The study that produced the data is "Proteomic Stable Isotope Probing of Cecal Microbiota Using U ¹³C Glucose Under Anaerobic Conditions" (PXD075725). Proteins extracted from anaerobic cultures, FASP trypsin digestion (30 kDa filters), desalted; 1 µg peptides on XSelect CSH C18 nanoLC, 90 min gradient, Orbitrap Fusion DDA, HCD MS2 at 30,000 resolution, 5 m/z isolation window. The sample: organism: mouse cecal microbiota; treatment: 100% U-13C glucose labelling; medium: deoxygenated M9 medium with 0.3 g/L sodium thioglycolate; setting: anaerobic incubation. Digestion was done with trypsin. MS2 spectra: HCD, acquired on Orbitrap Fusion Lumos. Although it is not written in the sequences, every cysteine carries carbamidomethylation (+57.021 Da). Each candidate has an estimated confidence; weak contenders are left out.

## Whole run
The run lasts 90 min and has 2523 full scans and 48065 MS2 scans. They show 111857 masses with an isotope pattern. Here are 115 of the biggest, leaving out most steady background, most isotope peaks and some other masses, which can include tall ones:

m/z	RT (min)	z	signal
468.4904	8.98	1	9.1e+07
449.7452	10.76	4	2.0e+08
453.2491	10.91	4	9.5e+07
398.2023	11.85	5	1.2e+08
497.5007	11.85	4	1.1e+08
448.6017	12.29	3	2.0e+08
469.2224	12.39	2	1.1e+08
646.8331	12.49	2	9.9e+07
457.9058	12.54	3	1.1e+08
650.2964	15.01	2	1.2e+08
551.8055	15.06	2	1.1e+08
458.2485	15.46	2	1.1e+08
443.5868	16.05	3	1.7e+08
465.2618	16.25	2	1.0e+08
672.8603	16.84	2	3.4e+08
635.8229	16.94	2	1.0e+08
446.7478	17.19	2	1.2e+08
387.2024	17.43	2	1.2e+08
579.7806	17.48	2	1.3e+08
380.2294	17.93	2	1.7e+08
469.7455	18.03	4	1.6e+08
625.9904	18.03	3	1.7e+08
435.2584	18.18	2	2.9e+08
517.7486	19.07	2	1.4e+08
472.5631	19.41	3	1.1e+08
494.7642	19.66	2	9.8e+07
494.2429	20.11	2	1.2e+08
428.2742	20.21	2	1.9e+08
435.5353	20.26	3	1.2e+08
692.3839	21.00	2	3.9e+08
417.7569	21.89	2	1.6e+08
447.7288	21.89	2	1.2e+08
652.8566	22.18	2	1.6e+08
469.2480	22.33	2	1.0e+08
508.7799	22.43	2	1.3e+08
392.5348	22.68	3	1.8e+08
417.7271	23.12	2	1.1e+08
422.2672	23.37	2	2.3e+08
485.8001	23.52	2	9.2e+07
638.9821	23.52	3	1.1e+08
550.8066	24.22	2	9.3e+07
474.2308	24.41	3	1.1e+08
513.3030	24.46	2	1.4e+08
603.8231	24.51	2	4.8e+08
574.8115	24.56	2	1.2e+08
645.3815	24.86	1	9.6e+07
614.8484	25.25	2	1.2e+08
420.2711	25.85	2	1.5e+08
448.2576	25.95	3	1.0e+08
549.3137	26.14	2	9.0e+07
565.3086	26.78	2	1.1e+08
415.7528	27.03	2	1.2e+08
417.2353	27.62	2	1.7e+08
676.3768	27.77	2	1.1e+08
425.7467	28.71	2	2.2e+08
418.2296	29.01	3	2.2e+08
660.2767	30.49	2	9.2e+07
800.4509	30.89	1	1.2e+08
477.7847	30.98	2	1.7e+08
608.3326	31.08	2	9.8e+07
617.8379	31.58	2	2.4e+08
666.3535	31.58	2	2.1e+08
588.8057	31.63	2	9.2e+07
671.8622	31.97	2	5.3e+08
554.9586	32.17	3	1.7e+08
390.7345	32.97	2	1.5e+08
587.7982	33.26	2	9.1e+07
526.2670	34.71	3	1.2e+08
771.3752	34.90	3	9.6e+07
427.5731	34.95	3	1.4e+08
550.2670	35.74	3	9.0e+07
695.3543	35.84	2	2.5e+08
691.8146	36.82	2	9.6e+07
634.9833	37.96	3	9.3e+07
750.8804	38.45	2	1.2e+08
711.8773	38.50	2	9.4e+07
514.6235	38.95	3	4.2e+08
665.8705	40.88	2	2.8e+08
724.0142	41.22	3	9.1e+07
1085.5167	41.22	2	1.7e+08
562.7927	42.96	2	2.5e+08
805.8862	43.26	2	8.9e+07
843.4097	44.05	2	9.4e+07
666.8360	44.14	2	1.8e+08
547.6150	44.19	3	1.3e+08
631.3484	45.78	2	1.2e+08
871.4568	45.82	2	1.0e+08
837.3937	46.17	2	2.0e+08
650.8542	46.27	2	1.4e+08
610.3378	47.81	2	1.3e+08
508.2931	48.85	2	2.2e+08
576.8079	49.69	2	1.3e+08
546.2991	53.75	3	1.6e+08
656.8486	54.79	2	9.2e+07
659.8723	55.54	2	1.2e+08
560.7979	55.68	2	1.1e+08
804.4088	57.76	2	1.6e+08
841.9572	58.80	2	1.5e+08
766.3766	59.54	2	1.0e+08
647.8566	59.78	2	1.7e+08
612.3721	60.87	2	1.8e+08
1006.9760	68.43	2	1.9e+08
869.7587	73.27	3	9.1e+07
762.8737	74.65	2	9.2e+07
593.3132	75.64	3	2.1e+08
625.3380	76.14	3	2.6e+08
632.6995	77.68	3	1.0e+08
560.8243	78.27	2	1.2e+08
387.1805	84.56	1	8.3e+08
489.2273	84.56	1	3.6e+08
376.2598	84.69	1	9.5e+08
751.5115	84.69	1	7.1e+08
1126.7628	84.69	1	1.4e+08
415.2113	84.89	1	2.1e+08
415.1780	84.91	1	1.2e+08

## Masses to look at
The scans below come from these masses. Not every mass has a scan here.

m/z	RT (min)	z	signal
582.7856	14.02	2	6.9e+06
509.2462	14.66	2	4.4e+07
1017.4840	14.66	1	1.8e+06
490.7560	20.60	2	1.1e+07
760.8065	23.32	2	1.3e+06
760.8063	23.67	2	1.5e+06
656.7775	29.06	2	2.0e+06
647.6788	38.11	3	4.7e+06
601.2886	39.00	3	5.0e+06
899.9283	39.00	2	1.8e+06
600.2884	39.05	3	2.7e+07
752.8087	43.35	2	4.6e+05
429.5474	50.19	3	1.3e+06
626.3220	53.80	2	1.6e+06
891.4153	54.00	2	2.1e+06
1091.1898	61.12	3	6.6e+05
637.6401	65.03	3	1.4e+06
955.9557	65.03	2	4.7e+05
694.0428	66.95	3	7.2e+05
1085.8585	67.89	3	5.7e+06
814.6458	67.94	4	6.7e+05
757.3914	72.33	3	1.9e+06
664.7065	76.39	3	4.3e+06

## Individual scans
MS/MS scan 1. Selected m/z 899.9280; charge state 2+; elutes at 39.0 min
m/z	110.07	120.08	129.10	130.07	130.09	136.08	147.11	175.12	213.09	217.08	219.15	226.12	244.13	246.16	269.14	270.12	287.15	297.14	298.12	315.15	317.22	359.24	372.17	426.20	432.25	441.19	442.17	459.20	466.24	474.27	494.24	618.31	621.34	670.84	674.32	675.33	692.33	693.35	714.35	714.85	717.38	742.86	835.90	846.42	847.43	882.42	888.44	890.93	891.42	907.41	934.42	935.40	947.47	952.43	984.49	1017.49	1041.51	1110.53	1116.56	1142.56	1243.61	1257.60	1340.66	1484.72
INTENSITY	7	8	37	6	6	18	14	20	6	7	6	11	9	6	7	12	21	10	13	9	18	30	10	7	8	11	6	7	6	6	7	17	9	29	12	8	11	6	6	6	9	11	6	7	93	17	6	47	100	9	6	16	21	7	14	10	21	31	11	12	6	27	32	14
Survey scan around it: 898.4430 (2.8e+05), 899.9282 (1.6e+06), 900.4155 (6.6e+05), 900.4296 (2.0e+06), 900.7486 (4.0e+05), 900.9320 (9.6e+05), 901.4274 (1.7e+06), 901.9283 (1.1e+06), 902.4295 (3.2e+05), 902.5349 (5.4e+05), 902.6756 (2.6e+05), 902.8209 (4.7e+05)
What each peak is:
y1: 175.12
y2: 246.16
y3: 359.24
y4: 474.27
y5: 621.34
y7: 847.43
y8: 984.49
y9: 1041.51
y10: 1142.56
y11: 1243.61
y12: 1340.66
y12^2: 670.84
y13^2: 714.35
y14: 1484.72
y14^2: 742.86
y15^2: 835.90
b2: 315.15
b3: 372.17
b4: 459.20
b9: 952.43
b2-H2O: 297.14
b2-NH3: 298.12
b4-H2O: 441.19
b4-NH3: 442.17
b9-H2O: 934.42
b9-NH3: 935.40
a2: 287.15
precursor-H2O^2: 890.93
precursor-NH3^2: 891.42
internal PTTGH: 494.24
immonium H: 110.07
immonium F: 120.08
y13^2 isotope: 714.85
Possible identities: {"QWGSPTTGHPEFDIAR": "99%"}

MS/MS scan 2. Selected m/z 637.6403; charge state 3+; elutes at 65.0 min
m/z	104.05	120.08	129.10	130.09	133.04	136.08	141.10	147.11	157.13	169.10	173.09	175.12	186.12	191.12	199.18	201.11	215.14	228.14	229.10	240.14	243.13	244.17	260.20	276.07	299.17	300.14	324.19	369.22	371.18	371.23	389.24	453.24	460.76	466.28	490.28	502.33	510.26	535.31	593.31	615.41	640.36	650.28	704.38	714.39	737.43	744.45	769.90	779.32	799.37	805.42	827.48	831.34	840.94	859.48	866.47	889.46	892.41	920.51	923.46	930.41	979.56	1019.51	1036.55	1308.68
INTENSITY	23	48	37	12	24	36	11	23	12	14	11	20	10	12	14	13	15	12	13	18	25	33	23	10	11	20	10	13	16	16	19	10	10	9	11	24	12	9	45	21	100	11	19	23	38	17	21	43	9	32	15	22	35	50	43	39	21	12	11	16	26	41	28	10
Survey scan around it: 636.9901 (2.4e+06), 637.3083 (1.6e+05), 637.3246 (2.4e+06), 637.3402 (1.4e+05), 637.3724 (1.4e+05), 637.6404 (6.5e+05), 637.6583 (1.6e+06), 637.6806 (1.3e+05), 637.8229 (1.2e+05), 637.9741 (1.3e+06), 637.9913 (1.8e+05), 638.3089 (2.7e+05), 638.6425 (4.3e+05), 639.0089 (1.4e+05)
What each peak is:
y1: 147.11
y2: 260.20
y3: 389.24
y4: 502.33
y5: 615.41
y6: 744.45
y7: 859.48
y8: 1019.51
y8^2: 510.26
b5: 650.28
b6: 779.32
b7: 892.41
y1-H2O: 129.10
y1-NH3: 130.09
y3-H2O: 371.23
immonium C(cam): 133.04
immonium Y: 136.08
Possible identities: {"DKNYEELCDELIELK": "99%"}
Likely co-fragmented peptide: MPAAMVDDVLETGLYKR/3 at m/z 636.99, with y1 175.12, b2 229.10, b3 300.14, b4 371.18, y3 466.28, y6 737.43, b8 831.34, y7 866.47, b9 930.41, y8 979.56, y11 1308.68

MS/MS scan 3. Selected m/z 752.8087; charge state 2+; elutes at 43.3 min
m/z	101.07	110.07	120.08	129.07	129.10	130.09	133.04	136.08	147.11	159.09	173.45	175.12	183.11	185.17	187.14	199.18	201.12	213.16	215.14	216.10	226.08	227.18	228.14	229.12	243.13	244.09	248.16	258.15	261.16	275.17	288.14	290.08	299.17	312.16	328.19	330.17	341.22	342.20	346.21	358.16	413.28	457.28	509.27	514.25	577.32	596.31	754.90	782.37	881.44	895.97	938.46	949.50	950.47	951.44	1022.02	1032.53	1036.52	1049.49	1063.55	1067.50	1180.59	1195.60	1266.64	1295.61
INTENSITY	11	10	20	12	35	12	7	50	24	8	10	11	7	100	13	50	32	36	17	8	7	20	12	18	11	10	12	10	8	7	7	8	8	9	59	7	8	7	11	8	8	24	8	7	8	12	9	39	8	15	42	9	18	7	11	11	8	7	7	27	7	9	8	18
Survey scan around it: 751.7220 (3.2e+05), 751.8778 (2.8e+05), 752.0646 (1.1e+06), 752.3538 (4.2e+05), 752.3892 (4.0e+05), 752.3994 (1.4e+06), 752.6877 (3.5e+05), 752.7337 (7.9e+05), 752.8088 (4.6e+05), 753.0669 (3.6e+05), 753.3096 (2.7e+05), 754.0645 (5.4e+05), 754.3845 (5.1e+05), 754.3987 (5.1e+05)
What each peak is:
y1: 147.11
y8: 951.44
b2: 290.08
y1-H2O: 129.10
y1-NH3: 130.09
immonium C(cam): 133.04
immonium Y: 136.08
Possible identities: {"ECTYEEICAAMK": "90%"}

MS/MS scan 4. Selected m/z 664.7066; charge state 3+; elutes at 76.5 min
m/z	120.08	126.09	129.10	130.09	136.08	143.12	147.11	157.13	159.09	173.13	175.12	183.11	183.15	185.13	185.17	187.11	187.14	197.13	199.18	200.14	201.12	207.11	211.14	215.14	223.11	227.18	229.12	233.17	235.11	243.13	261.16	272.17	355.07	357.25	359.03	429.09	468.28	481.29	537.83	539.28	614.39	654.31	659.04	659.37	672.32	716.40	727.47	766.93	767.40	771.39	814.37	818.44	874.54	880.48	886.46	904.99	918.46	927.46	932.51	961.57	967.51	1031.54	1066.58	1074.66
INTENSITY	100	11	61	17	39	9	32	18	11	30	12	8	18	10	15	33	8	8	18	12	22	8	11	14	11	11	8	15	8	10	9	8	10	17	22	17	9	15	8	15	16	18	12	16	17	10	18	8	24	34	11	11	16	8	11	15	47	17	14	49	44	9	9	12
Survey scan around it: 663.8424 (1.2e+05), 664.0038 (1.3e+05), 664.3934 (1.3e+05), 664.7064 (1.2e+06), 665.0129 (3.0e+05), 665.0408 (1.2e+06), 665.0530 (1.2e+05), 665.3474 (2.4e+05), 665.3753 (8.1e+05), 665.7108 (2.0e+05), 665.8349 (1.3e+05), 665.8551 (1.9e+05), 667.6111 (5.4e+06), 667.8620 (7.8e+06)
What each peak is: no assignments
Possible identities: unassigned

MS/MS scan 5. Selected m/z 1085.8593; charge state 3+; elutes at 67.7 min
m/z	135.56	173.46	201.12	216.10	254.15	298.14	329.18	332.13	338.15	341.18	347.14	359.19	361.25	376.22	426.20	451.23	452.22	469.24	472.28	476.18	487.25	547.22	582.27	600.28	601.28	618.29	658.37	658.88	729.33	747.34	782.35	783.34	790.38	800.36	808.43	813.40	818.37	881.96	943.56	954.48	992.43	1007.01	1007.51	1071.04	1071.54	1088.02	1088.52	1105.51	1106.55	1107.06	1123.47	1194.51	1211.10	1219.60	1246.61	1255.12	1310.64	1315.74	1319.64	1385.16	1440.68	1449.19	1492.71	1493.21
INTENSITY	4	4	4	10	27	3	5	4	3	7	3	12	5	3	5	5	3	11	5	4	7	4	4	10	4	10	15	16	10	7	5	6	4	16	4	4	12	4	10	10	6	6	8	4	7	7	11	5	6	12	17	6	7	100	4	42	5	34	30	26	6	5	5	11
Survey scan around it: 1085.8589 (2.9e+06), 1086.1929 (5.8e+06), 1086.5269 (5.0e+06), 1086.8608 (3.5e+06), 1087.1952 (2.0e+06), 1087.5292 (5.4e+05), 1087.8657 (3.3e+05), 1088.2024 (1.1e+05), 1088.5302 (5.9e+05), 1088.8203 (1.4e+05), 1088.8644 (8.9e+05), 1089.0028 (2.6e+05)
What each peak is:
y3: 361.25
y8: 943.56
y8^2: 472.28
y11: 1315.74
y11^2: 658.37
y14^2: 808.43
y15^2: 881.96
y17^2: 1007.01
y18^2: 1071.04
y19^2: 1106.55
y21^2: 1219.60
y22^2: 1255.12
y23^2: 1319.64
y24^2: 1385.16
y25^2: 1449.19
y26^2: 1492.71
b4: 359.19
b5: 487.25
b6: 618.29
b7: 747.34
b8: 818.37
y16-H2O^2: 954.48
y21-NH3^2: 1211.10
y22-NH3^2: 1246.61
y23-H2O^2: 1310.64
y25-NH3^2: 1440.68
b3-H2O: 254.15
b4-H2O: 341.18
b5-H2O: 469.24
b6-H2O: 600.28
b7-H2O: 729.33
b8-H2O: 800.36
a8: 790.38
internal LS: 201.12
internal SQ: 216.10
internal EAP: 298.14
internal LSQ: 329.18
internal MEA: 332.13
internal SQM: 347.14
internal PEAQ: 426.20
internal SQME: 476.18
y11^2 isotope: 658.88
y17^2 isotope: 1007.51
y18^2 isotope: 1071.54
y19^2 isotope: 1107.06
y26^2 isotope: 1493.21
Possible identities: {"GTLSQMEAPEAQSYFANDPQFPSRLETIK": "99%"}

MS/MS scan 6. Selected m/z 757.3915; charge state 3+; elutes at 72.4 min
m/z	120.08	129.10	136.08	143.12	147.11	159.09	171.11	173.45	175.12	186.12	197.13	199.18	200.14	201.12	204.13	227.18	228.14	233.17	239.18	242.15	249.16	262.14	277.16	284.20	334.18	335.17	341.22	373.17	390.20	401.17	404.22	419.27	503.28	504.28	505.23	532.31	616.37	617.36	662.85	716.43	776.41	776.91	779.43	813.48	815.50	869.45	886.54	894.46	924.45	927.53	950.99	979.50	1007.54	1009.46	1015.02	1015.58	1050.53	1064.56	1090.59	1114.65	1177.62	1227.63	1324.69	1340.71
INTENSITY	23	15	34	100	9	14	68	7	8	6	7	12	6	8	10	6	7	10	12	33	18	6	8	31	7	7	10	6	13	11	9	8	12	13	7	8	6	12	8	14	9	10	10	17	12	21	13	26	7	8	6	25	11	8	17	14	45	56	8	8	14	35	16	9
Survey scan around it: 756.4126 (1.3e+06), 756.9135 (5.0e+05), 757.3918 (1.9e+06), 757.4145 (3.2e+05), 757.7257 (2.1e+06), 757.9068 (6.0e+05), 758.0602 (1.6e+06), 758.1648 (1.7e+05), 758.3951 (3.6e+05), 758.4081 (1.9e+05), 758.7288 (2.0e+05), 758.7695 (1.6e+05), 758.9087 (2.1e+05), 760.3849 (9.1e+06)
What each peak is: no assignments
Possible identities: none found

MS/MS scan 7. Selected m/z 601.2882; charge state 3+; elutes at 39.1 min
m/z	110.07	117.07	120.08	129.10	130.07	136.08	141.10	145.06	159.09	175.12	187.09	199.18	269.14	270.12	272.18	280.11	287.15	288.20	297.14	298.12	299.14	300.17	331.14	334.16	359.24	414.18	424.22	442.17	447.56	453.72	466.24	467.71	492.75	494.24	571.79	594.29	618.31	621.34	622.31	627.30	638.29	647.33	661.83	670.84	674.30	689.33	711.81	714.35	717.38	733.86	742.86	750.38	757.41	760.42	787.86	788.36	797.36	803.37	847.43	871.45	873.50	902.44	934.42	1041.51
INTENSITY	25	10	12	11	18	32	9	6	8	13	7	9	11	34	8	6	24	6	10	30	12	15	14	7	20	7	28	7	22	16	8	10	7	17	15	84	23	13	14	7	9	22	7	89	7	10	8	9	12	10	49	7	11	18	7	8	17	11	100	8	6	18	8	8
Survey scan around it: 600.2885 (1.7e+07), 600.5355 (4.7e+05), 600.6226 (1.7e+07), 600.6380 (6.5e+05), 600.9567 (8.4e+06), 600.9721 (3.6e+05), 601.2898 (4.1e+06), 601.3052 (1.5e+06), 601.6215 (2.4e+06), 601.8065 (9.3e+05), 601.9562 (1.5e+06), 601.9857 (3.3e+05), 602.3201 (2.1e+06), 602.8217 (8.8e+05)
What each peak is:
y1: 175.12
y3: 359.24
y5: 621.34
y6: 750.38
y7: 847.43
y7^2: 424.22
y8^2: 492.75
y9: 1041.51
y10^2: 571.79
y11^2: 622.31
y12^2: 670.84
y13^2: 714.35
y14^2: 742.86
y12-H2O^2: 661.83
y14-H2O^2: 733.86
b2-H2O: 297.14
b2-NH3: 298.12
b4-NH3: 442.17
b8-H2O: 797.36
b9-H2O: 934.42
b9-H2O^2: 467.71
b13-H2O^2: 711.81
a2: 287.15
precursor-H2O^3: 594.29
internal GS-CO: 117.07
internal GS: 145.06
internal PTTGH: 494.24
immonium H: 110.07
immonium F: 120.08
immonium W: 159.09
Possible identities: {"QWGSPTTGHPEFDIAR via the M+3 peak": "90%"}

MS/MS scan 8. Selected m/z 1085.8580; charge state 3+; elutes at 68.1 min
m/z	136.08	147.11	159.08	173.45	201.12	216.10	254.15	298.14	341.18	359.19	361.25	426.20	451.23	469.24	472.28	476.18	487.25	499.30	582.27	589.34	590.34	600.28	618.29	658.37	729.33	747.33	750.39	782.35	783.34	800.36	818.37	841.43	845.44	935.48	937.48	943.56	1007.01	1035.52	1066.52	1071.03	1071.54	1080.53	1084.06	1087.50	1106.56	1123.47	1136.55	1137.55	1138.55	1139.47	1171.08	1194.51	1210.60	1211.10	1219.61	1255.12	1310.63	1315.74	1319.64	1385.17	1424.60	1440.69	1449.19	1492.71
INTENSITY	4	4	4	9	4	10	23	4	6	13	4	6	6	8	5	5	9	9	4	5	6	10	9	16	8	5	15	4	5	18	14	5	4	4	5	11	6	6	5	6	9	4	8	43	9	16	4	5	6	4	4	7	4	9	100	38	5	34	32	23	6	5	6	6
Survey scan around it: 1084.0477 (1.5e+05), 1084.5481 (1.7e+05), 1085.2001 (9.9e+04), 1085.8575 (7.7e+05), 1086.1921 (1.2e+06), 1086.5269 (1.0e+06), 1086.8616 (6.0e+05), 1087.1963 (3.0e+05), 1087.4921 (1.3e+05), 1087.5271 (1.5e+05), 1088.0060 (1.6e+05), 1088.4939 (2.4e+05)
Same precursor as scan 5 and at about the same time. The peaks in common include scan 5's y18^2, y19^2, y21^2, y22^2, y23^2, y24^2, y25^2 and y26^2.
What each peak is:
y1: 147.11
y3: 361.25
y8: 943.56
y8^2: 472.28
y11: 1315.74
y11^2: 658.37
y17^2: 1007.01
y18^2: 1071.03
y19^2: 1106.56
y20^2: 1171.08
y21^2: 1219.61
y22^2: 1255.12
y23^2: 1319.64
y24^2: 1385.17
y25^2: 1449.19
y26^2: 1492.71
b2: 159.08
b4: 359.19
b5: 487.25
b6: 618.29
b7: 747.33
b8: 818.37
y21-H2O^2: 1210.60
y21-NH3^2: 1211.10
y23-H2O^2: 1310.63
y25-NH3^2: 1440.69
b3-H2O: 254.15
b4-H2O: 341.18
b5-H2O: 469.24
b6-H2O: 600.28
b7-H2O: 729.33
b8-H2O: 800.36
internal LS: 201.12
internal SQ: 216.10
internal EAP: 298.14
internal PEAQ: 426.20
internal SQME: 476.18
immonium Y: 136.08
y18^2 isotope: 1071.54
Possible identities: {"GTLSQMEAPEAQSYFANDPQFPSRLETIK": "99%"}

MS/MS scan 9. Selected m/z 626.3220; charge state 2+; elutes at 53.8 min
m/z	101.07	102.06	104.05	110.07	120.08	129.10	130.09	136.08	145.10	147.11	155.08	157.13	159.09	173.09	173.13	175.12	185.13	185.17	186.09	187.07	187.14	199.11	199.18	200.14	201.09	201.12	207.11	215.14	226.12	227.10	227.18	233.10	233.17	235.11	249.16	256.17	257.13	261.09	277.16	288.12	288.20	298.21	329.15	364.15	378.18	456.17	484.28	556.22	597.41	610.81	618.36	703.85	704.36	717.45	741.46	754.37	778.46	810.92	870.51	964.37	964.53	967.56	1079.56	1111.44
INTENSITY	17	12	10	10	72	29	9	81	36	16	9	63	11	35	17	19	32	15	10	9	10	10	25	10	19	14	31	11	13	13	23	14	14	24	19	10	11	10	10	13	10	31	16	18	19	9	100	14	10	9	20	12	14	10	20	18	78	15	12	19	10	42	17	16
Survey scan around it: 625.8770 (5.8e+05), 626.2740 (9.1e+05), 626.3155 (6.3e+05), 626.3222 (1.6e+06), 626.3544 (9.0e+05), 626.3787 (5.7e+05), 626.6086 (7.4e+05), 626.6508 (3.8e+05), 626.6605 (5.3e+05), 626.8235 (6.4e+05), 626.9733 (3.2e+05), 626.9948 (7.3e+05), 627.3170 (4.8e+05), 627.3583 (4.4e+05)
What each peak is:
y1: 175.12
y6: 778.46
y8: 964.53
y9: 1079.56
b2: 173.09
b3: 288.12
b2-H2O: 155.08
b5-H2O: 456.17
a2: 145.10
immonium E: 102.06
immonium F: 120.08
Possible identities: {"TADGEPIVFFR": "90%"}

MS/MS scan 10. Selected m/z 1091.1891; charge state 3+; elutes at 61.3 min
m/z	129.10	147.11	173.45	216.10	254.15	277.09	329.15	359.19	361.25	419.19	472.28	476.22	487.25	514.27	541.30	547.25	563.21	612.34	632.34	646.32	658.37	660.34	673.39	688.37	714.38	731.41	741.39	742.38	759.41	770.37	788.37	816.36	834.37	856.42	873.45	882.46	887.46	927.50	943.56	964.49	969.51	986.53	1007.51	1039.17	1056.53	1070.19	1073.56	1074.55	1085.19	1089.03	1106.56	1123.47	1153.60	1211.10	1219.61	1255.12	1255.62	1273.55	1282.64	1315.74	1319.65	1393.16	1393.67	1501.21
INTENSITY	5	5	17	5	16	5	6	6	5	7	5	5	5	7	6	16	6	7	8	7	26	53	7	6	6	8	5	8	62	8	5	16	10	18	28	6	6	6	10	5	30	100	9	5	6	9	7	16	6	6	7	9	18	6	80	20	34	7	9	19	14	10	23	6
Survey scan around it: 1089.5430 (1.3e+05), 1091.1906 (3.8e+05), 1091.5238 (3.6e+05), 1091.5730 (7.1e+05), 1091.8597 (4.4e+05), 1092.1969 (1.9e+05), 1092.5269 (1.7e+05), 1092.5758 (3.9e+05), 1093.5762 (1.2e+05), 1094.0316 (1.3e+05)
Compared with scan 5, this peptide measures about 15.99 Da heavier. Recurring here: scan 5's y8, y8^2, y11, y11^2, y19^2, y21^2, y22^2 and y23^2. Moved by the same mass, divided by the ion's charge: scan 5's b8 to 834.37, y24^2 to 1393.16.
What each peak is:
y1: 147.11
y3: 361.25
y8: 943.56
y8^2: 472.28
y11: 1315.74
y11^2: 658.37
y19^2: 1106.56
y21^2: 1219.61
y22^2: 1255.12
y23^2: 1319.65
y24^2: 1393.16
b4: 359.19
b5: 487.25
b8: 834.37
y1-H2O: 129.10
y15-NH3^2: 873.45
y21-NH3^2: 1211.10
b3-H2O: 254.15
b8-CH4SO: 770.37
b8-H2O: 816.36
precursor-H2O^3: 1085.19
internal EAQ: 329.15
internal LSQM[Oxidation]: 476.22
y22^2 isotope: 1255.62
y24^2 isotope: 1393.67
Possible identities: {"GTLSQM[Oxidation]EAPEAQSYFANDPQFPSRLETIK": "90%"}

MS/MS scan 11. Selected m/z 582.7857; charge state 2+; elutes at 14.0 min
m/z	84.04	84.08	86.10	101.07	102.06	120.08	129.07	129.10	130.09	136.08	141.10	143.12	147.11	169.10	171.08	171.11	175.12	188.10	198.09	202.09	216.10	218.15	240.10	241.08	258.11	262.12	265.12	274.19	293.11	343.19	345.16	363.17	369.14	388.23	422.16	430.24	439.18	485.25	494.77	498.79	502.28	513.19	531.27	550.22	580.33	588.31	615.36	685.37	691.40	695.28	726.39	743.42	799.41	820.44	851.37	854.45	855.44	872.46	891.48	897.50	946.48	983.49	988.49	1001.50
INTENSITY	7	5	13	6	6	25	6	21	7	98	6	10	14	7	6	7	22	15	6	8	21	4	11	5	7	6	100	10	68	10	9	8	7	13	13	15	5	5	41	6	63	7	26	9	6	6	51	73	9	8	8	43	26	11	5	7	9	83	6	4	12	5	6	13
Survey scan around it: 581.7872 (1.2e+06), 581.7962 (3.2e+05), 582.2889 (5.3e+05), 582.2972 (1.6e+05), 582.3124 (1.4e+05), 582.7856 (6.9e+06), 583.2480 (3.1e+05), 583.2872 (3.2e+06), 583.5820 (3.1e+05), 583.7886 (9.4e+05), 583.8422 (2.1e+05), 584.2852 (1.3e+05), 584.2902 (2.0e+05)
What each peak is:
y1: 175.12
y2: 274.19
y3: 388.23
y4: 502.28
y5: 615.36
y6: 743.42
y7: 872.46
y8: 1001.50
b2: 293.11
b3: 422.16
b4: 550.22
y4-NH3: 485.25
y6-NH3: 726.39
y7-H2O: 854.45
y7-NH3: 855.44
y8-H2O: 983.49
a2: 265.12
internal EQ-H2O: 240.10
internal EQ: 258.11
immonium E-H2O: 84.04
immonium L/I: 86.10
immonium Q: 101.07
immonium E: 102.06
immonium Y: 136.08
Possible identities: {"YEEQINNVR": "99%"}
Likely co-fragmented peptide: NTFNPSAPGTR/2 at m/z 581.29, with b2 216.10, b3 363.17, y4 430.24, y6 588.31, y7 685.37, y8 799.41, y9 946.48

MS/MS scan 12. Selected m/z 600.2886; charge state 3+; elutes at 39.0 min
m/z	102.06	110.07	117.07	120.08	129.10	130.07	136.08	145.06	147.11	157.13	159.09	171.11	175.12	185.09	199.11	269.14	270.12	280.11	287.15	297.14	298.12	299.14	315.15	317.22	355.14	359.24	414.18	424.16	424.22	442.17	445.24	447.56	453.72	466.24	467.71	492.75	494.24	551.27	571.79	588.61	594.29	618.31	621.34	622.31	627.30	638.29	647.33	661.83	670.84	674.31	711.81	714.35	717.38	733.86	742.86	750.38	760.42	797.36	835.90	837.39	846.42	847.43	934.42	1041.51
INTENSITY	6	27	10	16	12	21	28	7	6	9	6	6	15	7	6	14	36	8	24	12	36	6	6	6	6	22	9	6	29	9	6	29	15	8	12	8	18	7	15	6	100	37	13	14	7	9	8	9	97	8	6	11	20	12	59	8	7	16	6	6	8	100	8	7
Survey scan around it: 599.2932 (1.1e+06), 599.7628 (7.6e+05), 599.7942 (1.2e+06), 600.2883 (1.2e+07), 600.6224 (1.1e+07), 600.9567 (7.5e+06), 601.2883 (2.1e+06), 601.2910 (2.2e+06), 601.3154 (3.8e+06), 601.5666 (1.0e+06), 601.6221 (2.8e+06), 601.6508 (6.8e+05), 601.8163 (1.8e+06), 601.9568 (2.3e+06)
Same neutral mass as scan 1, in a different charge state and at about the same time. Recurring here: scan 1's y3, y5, y7, y9, y12^2, y13^2, y14^2 and y15^2.
What each peak is:
y1: 175.12
y3: 359.24
y5: 621.34
y6: 750.38
y7: 847.43
y7^2: 424.22
y8^2: 492.75
y9: 1041.51
y10^2: 571.79
y11^2: 622.31
y12^2: 670.84
y13^2: 714.35
y14^2: 742.86
y15^2: 835.90
b2: 315.15
y12-H2O^2: 661.83
y14-H2O^2: 733.86
b2-H2O: 297.14
b2-NH3: 298.12
b3-NH3: 355.14
b4-NH3: 442.17
b8-H2O: 797.36
b9-H2O: 934.42
b9-H2O^2: 467.71
b13-H2O^2: 711.81
a2: 287.15
precursor-H2O^3: 594.29
internal GS-CO: 117.07
internal GS: 145.06
internal PT-CO: 171.11
internal SP: 185.09
internal PT: 199.11
internal PTTGH: 494.24
immonium E: 102.06
immonium H: 110.07
immonium F: 120.08
immonium W: 159.09
Possible identities: {"QWGSPTTGHPEFDIAR": "99%"}

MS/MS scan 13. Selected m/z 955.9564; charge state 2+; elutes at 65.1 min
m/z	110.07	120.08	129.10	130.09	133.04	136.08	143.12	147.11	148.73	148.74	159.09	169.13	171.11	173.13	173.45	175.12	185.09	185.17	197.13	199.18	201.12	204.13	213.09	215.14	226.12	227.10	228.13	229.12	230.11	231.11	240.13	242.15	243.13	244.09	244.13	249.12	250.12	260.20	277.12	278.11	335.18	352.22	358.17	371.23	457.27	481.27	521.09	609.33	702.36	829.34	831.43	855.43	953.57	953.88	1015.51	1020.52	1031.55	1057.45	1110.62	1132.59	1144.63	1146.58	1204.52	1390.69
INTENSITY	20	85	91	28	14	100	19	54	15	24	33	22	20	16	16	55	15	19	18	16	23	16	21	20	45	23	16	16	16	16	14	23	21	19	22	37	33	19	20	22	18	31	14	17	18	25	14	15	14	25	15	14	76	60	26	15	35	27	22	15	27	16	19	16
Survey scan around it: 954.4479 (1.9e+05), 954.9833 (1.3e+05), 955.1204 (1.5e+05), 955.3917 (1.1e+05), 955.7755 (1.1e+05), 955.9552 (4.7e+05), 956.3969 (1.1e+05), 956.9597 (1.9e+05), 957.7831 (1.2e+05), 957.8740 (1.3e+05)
What each peak is:
y1: 147.11
y2: 260.20
y9: 1132.59
y11: 1390.69
b2: 244.13
b3: 358.17
y1-H2O: 129.10
y1-NH3: 130.09
y3-H2O: 371.23
b2-H2O: 226.12
b2-NH3: 227.10
immonium C(cam): 133.04
immonium Y: 136.08
Possible identities: {"DKNYEELCDELIELK": "90%"}

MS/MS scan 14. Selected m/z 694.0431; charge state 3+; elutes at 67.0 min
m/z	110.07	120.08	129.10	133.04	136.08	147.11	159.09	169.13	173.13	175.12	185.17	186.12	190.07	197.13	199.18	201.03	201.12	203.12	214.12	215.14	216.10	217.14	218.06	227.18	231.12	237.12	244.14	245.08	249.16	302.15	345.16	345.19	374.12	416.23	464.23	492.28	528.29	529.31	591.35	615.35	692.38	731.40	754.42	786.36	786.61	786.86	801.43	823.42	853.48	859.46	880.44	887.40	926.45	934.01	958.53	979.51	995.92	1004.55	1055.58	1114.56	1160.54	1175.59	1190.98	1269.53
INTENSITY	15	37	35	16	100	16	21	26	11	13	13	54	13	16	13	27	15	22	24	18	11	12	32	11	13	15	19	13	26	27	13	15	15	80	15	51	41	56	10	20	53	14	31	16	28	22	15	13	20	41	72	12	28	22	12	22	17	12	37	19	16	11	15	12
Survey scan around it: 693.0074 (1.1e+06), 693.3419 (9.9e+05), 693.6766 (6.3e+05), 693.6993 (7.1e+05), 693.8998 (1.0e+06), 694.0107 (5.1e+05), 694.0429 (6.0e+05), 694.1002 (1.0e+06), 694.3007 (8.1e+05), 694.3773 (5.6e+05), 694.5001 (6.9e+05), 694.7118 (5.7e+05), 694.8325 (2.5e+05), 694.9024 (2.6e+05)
What each peak is:
y1: 147.11
y4: 492.28
y5: 591.35
y6: 754.42
y7: 853.48
y16^2: 934.01
b2: 214.12
b3: 345.16
b10: 1114.56
y1-H2O: 129.10
a2: 186.12
internal MIG: 302.15
immonium F: 120.08
immonium Y: 136.08
Possible identities: {"NVMIGIKNDEIVYVPFTK": "90%"}

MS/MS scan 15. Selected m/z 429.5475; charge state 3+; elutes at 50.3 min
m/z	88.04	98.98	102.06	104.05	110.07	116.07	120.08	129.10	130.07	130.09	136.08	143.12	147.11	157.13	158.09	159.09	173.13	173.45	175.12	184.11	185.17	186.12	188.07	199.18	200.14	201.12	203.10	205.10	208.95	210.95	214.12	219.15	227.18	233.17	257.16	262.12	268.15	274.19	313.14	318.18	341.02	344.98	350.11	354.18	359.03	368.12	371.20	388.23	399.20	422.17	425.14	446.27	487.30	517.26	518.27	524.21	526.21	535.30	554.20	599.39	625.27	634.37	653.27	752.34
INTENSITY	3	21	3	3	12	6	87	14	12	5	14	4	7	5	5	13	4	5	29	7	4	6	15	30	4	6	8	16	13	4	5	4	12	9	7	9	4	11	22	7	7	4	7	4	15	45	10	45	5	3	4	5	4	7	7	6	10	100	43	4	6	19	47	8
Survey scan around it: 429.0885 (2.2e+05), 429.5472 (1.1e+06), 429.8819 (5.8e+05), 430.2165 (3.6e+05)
What each peak is:
y1: 175.12
y2: 274.19
y3: 388.23
y4: 535.30
y4^2: 268.15
y5: 634.37
b3: 368.12
b4: 554.20
b5: 653.27
b6: 752.34
y1-NH3: 158.09
y2-NH3: 257.16
y3-NH3: 371.20
y4-NH3: 518.27
b3-H2O: 350.11
a1: 88.04
a4: 526.21
a5: 625.27
internal NV-CO: 186.12
internal NV: 214.12
internal FN: 262.12
immonium H: 110.07
immonium F: 120.08
immonium W: 159.09
Possible identities: {"DDHWVVFNVR": "98%"}

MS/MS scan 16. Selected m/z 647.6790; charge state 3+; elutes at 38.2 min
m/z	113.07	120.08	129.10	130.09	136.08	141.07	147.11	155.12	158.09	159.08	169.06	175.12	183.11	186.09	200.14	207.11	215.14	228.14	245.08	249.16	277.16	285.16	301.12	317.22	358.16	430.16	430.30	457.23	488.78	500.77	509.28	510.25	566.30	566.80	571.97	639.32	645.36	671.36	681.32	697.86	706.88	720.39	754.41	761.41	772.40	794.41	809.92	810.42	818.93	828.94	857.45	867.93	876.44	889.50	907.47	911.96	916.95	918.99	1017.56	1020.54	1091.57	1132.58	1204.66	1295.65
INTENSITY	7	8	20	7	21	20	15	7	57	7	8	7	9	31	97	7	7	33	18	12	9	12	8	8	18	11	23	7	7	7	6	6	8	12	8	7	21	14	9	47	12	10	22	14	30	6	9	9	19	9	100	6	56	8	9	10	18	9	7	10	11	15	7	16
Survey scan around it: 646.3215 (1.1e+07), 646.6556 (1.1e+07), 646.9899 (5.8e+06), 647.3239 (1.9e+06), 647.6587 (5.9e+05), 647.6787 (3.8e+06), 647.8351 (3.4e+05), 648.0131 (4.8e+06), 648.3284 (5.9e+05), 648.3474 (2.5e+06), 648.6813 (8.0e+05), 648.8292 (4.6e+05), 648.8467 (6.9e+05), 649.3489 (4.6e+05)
What each peak is:
y1: 175.12
y6: 720.39
y9^2: 488.78
y10: 1091.57
y11: 1204.66
y12^2: 671.36
y13^2: 706.88
y14^2: 772.40
y15^2: 828.94
y16^2: 857.45
y16^3: 571.97
b2: 228.14
b3: 285.16
y1-NH3: 158.09
b10-NH3^2: 510.25
a2: 200.14
internal TL: 215.14
Possible identities: {"NIGIMAHIDAGKTTLTER": "99%"}

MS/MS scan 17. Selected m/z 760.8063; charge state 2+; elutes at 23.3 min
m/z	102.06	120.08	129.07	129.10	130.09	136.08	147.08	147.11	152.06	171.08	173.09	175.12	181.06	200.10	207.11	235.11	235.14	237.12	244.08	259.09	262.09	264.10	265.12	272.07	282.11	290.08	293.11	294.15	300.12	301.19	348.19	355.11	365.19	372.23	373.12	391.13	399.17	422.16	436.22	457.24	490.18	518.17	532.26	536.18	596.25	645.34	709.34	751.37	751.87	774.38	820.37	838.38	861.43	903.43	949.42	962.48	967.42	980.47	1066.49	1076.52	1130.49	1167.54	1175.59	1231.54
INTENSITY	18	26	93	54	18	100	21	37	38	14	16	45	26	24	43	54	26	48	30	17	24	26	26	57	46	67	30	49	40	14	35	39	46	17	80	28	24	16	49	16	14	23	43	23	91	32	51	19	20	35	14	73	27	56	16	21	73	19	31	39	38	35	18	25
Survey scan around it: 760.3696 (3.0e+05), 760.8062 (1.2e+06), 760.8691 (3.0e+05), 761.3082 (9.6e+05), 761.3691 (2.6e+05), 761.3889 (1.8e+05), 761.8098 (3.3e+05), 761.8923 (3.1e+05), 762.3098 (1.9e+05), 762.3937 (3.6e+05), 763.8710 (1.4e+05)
Against scan 3, the neutral mass is about 16.00 Da heavier. The peaks in common include that scan's b2 and y1. Shifted by that mass: scan 3's y8 to 967.42.
What each peak is:
y1: 147.11
y2: 294.15
y3: 365.19
y4: 436.22
y5: 596.25
y6: 709.34
y7: 838.38
y8: 967.42
y9: 1130.49
y10: 1231.54
b2: 290.08
b3: 391.13
y1-H2O: 129.10
y1-NH3: 130.09
y3-CH4SO: 301.19
y4-CH4SO: 372.23
y5-CH4SO: 532.26
y6-CH4SO: 645.34
y7-CH4SO: 774.38
y7-H2O: 820.37
y8-CH4SO: 903.43
y8-H2O: 949.42
y9-CH4SO: 1066.49
y10-CH4SO: 1167.54
b2-H2O: 272.07
b3-H2O: 373.12
b4-H2O: 536.18
a1: 102.06
a2: 262.09
internal TY-CO: 237.12
internal EE: 259.09
internal TY: 265.12
internal YE: 293.11
internal YEE: 422.16
immonium Y: 136.08
Possible identities: {"ECTYEEICAAM[Oxidation]K": "99%"}

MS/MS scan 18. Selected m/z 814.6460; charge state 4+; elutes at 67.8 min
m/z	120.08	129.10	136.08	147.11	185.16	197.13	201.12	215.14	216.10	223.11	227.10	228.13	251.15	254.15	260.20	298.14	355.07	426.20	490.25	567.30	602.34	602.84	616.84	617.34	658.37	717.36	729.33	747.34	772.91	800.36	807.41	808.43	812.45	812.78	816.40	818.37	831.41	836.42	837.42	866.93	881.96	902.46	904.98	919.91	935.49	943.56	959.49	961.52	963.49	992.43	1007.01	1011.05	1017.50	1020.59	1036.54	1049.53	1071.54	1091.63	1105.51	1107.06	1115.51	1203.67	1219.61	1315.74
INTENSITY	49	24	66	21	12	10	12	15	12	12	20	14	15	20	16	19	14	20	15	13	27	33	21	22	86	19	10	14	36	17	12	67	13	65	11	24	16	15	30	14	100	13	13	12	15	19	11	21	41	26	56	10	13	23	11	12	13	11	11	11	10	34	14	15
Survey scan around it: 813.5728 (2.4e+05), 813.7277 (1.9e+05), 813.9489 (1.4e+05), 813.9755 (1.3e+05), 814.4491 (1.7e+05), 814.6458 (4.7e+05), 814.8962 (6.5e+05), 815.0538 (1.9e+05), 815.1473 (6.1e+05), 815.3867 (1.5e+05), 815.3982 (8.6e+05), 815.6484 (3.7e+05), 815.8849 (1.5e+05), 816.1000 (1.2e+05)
Same neutral mass as scan 5, at another charge and at about the same time. Shared peaks include scan 5's b8, y8, y11, y11^2, y14^2, y15^2, y17^2 and y21^2.
What each peak is:
y1: 147.11
y2: 260.20
y8: 943.56
y11: 1315.74
y11^2: 658.37
y13^2: 772.91
y14^2: 808.43
y15^2: 881.96
y16^2: 963.49
y17^2: 1007.01
y21^2: 1219.61
b7: 747.34
b8: 818.37
b11: 1115.51
y1-H2O: 129.10
b3-H2O: 254.15
b7-H2O: 729.33
b8-H2O: 800.36
internal TL-H2O: 197.13
internal LS: 201.12
internal TL: 215.14
internal SQ: 216.10
internal PE: 227.10
internal EAP: 298.14
internal PEAQ: 426.20
immonium F: 120.08
immonium Y: 136.08
Possible identities: {"GTLSQMEAPEAQSYFANDPQFPSRLETIK": "90%"}

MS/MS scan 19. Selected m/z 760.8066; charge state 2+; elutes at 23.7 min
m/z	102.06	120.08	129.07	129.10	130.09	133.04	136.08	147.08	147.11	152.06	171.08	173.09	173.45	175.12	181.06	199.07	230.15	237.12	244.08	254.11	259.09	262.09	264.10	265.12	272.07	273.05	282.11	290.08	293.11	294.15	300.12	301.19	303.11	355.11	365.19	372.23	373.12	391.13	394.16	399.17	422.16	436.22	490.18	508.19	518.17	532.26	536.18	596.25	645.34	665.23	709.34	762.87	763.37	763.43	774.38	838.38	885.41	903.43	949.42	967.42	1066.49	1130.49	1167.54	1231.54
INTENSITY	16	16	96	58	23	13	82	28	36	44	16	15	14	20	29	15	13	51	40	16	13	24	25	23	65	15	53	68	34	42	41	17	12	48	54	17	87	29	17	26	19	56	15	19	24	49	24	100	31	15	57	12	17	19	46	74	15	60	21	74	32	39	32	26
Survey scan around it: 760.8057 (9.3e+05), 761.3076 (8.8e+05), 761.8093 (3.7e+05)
The same precursor as scan 17 and at about the same time. Shared peaks include scan 17's y3, y4, y5, y6, y7, y8, y9 and y10.
What each peak is:
y1: 147.11
y2: 294.15
y3: 365.19
y4: 436.22
y5: 596.25
y6: 709.34
y7: 838.38
y8: 967.42
y9: 1130.49
y10: 1231.54
b2: 290.08
b3: 391.13
y1-H2O: 129.10
y1-NH3: 130.09
y2-CH4SO: 230.15
y3-CH4SO: 301.19
y4-CH4SO: 372.23
y5-CH4SO: 532.26
y6-CH4SO: 645.34
y7-CH4SO: 774.38
y8-CH4SO: 903.43
y8-H2O: 949.42
y9-CH4SO: 1066.49
y10-CH4SO: 1167.54
b2-H2O: 272.07
b3-H2O: 373.12
b4-H2O: 536.18
b5-H2O: 665.23
a1: 102.06
a2: 262.09
internal TY-CO: 237.12
internal EE: 259.09
internal TY: 265.12
internal YE: 293.11
internal CAA: 303.11
internal TYE: 394.16
internal YEE: 422.16
immonium C(cam): 133.04
immonium Y: 136.08
Possible identities: {"ECTYEEICAAM[Oxidation]K": "99%"}

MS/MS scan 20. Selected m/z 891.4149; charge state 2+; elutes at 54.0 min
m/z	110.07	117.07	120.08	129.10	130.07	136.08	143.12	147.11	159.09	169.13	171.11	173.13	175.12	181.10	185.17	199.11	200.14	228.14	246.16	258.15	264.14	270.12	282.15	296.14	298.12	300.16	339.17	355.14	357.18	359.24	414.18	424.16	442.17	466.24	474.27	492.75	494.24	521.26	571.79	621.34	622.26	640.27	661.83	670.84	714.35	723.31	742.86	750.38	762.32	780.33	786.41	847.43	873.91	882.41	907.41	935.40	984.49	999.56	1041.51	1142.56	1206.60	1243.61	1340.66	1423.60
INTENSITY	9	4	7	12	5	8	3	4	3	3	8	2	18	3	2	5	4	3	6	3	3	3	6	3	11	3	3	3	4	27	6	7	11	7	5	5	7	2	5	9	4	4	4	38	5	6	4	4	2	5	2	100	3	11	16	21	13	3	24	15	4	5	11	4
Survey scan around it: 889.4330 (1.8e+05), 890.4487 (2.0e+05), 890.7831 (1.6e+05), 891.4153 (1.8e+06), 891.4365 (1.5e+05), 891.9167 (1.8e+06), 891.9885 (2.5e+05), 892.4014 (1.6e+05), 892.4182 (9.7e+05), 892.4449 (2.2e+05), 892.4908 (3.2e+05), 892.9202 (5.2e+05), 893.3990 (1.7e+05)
Against scan 1, this peptide measures about 17.03 Da lighter. The peaks in common include that scan's y8, y9, y10, y11, y12, y12^2, y13^2 and y14^2. Shifted by that mass: that scan's b2 to 298.12, b3 to 355.14, b4 to 442.17, b9 to 935.40.
What each peak is:
y1: 175.12
y2: 246.16
y3: 359.24
y4: 474.27
y5: 621.34
y6: 750.38
y7: 847.43
y8: 984.49
y8^2: 492.75
y9: 1041.51
y9^2: 521.26
y10: 1142.56
y10^2: 571.79
y11: 1243.61
y12: 1340.66
y12^2: 670.84
y13^2: 714.35
y14^2: 742.86
b2: 298.12
b3: 355.14
b4: 442.17
b6: 640.27
b9: 935.40
b13: 1423.60
y12-H2O^2: 661.83
b4-H2O: 424.16
b6-H2O: 622.26
b7-H2O: 723.31
b8-H2O: 780.33
a2: 270.12
a4: 414.18
a9: 907.41
precursor-H2O^2: 882.41
internal PT-CO: 171.11
internal PT-H2O: 181.10
internal PT: 199.11
internal PTT-H2O: 282.15
internal TGH: 296.14
internal PTT: 300.16
internal PTTG: 357.18
internal PTTGH: 494.24
immonium H: 110.07
immonium F: 120.08
immonium W: 159.09
Possible identities: {"[Gln->pyro-Glu]-QWGSPTTGHPEFDIAR": "99%"}

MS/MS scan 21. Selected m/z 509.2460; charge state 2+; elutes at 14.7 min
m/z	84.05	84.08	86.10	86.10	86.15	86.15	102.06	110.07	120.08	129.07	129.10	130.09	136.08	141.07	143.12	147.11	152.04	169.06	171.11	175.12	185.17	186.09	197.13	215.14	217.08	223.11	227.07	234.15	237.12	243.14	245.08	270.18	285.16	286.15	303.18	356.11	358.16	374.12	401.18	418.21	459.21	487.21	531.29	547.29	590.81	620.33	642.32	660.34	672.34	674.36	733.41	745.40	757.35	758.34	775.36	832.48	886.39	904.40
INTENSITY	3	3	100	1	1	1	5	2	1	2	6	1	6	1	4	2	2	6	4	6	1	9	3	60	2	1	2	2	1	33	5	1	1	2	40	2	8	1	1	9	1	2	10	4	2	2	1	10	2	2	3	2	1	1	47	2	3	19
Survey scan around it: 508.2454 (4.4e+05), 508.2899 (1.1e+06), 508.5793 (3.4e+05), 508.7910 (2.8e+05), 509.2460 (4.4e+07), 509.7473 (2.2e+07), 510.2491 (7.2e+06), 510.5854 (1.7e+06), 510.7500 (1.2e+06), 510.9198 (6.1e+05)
What each peak is:
y1: 175.12
y2: 303.18
y3: 418.21
y4: 531.29
y5: 660.34
y6: 775.36
y7: 904.40
b2: 243.14
b3: 358.16
b4: 487.21
y2-NH3: 286.15
y3-NH3: 401.18
y5-H2O: 642.32
y6-H2O: 757.35
y6-NH3: 758.34
y7-H2O: 886.39
a2: 215.14
a4: 459.21
internal ED-CO: 217.08
internal ED-H2O: 227.07
internal ED: 245.08
internal EDE-H2O: 356.11
internal EDE: 374.12
immonium E-H2O: 84.05
immonium L/I: 86.10
immonium E: 102.06
Possible identities: {"IEDELDQR": "99%"}

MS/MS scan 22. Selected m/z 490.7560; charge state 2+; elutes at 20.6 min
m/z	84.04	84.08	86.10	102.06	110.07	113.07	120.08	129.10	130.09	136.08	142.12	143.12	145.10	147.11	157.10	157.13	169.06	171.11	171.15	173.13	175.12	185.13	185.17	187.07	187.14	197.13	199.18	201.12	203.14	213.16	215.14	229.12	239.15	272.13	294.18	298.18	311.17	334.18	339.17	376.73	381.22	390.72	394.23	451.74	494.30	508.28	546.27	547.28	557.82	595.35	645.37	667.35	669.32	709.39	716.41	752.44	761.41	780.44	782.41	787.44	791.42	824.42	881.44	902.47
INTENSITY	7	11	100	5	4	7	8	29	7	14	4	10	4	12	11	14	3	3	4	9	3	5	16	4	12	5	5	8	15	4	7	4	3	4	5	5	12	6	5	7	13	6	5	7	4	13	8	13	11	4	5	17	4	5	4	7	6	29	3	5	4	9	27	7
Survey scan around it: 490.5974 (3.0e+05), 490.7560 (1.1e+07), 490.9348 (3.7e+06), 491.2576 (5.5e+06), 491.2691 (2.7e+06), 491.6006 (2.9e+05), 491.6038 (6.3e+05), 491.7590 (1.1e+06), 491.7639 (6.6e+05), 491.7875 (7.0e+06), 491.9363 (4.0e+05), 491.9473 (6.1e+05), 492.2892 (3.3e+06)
What each peak is:
y1: 147.11
y2: 294.18
y3: 381.22
y4: 494.30
y5: 595.35
y5^2: 298.18
y6: 709.39
y7: 824.42
y8: 881.44
b2: 157.10
b3: 272.13
y1-NH3: 130.09
b7-H2O: 669.32
a2: 129.10
immonium K-NH3: 84.08
immonium L/I: 86.10
immonium F: 120.08
Possible identities: {"VGDNTISFK": "99%"}

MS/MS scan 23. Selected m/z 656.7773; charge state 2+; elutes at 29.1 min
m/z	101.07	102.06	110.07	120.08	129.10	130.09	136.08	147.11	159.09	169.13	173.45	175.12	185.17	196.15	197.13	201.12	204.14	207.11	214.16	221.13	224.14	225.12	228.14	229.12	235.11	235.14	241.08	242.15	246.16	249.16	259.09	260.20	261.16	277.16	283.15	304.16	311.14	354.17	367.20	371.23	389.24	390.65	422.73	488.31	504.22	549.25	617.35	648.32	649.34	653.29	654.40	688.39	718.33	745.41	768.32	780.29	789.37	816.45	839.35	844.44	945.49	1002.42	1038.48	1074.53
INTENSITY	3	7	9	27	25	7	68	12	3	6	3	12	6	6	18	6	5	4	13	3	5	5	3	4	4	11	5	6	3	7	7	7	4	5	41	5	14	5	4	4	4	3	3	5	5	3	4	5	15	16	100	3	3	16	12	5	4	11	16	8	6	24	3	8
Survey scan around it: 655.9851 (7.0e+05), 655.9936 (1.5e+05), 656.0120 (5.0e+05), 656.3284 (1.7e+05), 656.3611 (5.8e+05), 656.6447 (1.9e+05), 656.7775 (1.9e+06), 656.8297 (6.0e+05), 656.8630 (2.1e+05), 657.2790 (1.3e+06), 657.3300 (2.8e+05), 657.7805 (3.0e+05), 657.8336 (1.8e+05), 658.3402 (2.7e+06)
What each peak is:
y1: 175.12
y2: 304.16
y5: 653.29
y6: 768.32
y7: 839.35
y8: 1002.42
b2: 311.14
a2: 283.15
immonium E: 102.06
immonium F: 120.08
immonium Y: 136.08
Possible identities: {"YFYADGYEER": "99%"}
Likely co-fragmented peptide: MMHENHIGGIPVVDTEGK/3 at m/z 655.32, with y1 147.11, y2 204.14, y5 549.25, y6 648.32, b6 780.29, y8 844.44

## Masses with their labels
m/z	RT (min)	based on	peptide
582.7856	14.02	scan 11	YEEQINNVR
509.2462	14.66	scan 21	IEDELDQR
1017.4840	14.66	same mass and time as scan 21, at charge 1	IEDELDQR
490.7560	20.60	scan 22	VGDNTISFK
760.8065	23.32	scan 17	ECTYEEICAAM[Oxidation]K
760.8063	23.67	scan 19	ECTYEEICAAM[Oxidation]K
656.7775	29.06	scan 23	YFYADGYEER
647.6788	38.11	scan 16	NIGIMAHIDAGKTTLTER
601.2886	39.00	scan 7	QWGSPTTGHPEFDIAR via the M+3 peak
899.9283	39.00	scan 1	QWGSPTTGHPEFDIAR
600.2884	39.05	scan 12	QWGSPTTGHPEFDIAR
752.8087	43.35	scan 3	ECTYEEICAAMK
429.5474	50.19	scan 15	DDHWVVFNVR
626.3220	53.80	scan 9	TADGEPIVFFR
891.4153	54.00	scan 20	[Gln->pyro-Glu]-QWGSPTTGHPEFDIAR
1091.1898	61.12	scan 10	GTLSQM[Oxidation]EAPEAQSYFANDPQFPSRLETIK
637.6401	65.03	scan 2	DKNYEELCDELIELK
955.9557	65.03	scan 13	DKNYEELCDELIELK
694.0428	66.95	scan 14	NVMIGIKNDEIVYVPFTK
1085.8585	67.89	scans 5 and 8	GTLSQMEAPEAQSYFANDPQFPSRLETIK
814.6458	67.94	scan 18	GTLSQMEAPEAQSYFANDPQFPSRLETIK
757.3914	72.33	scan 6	not assigned
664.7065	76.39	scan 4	not assigned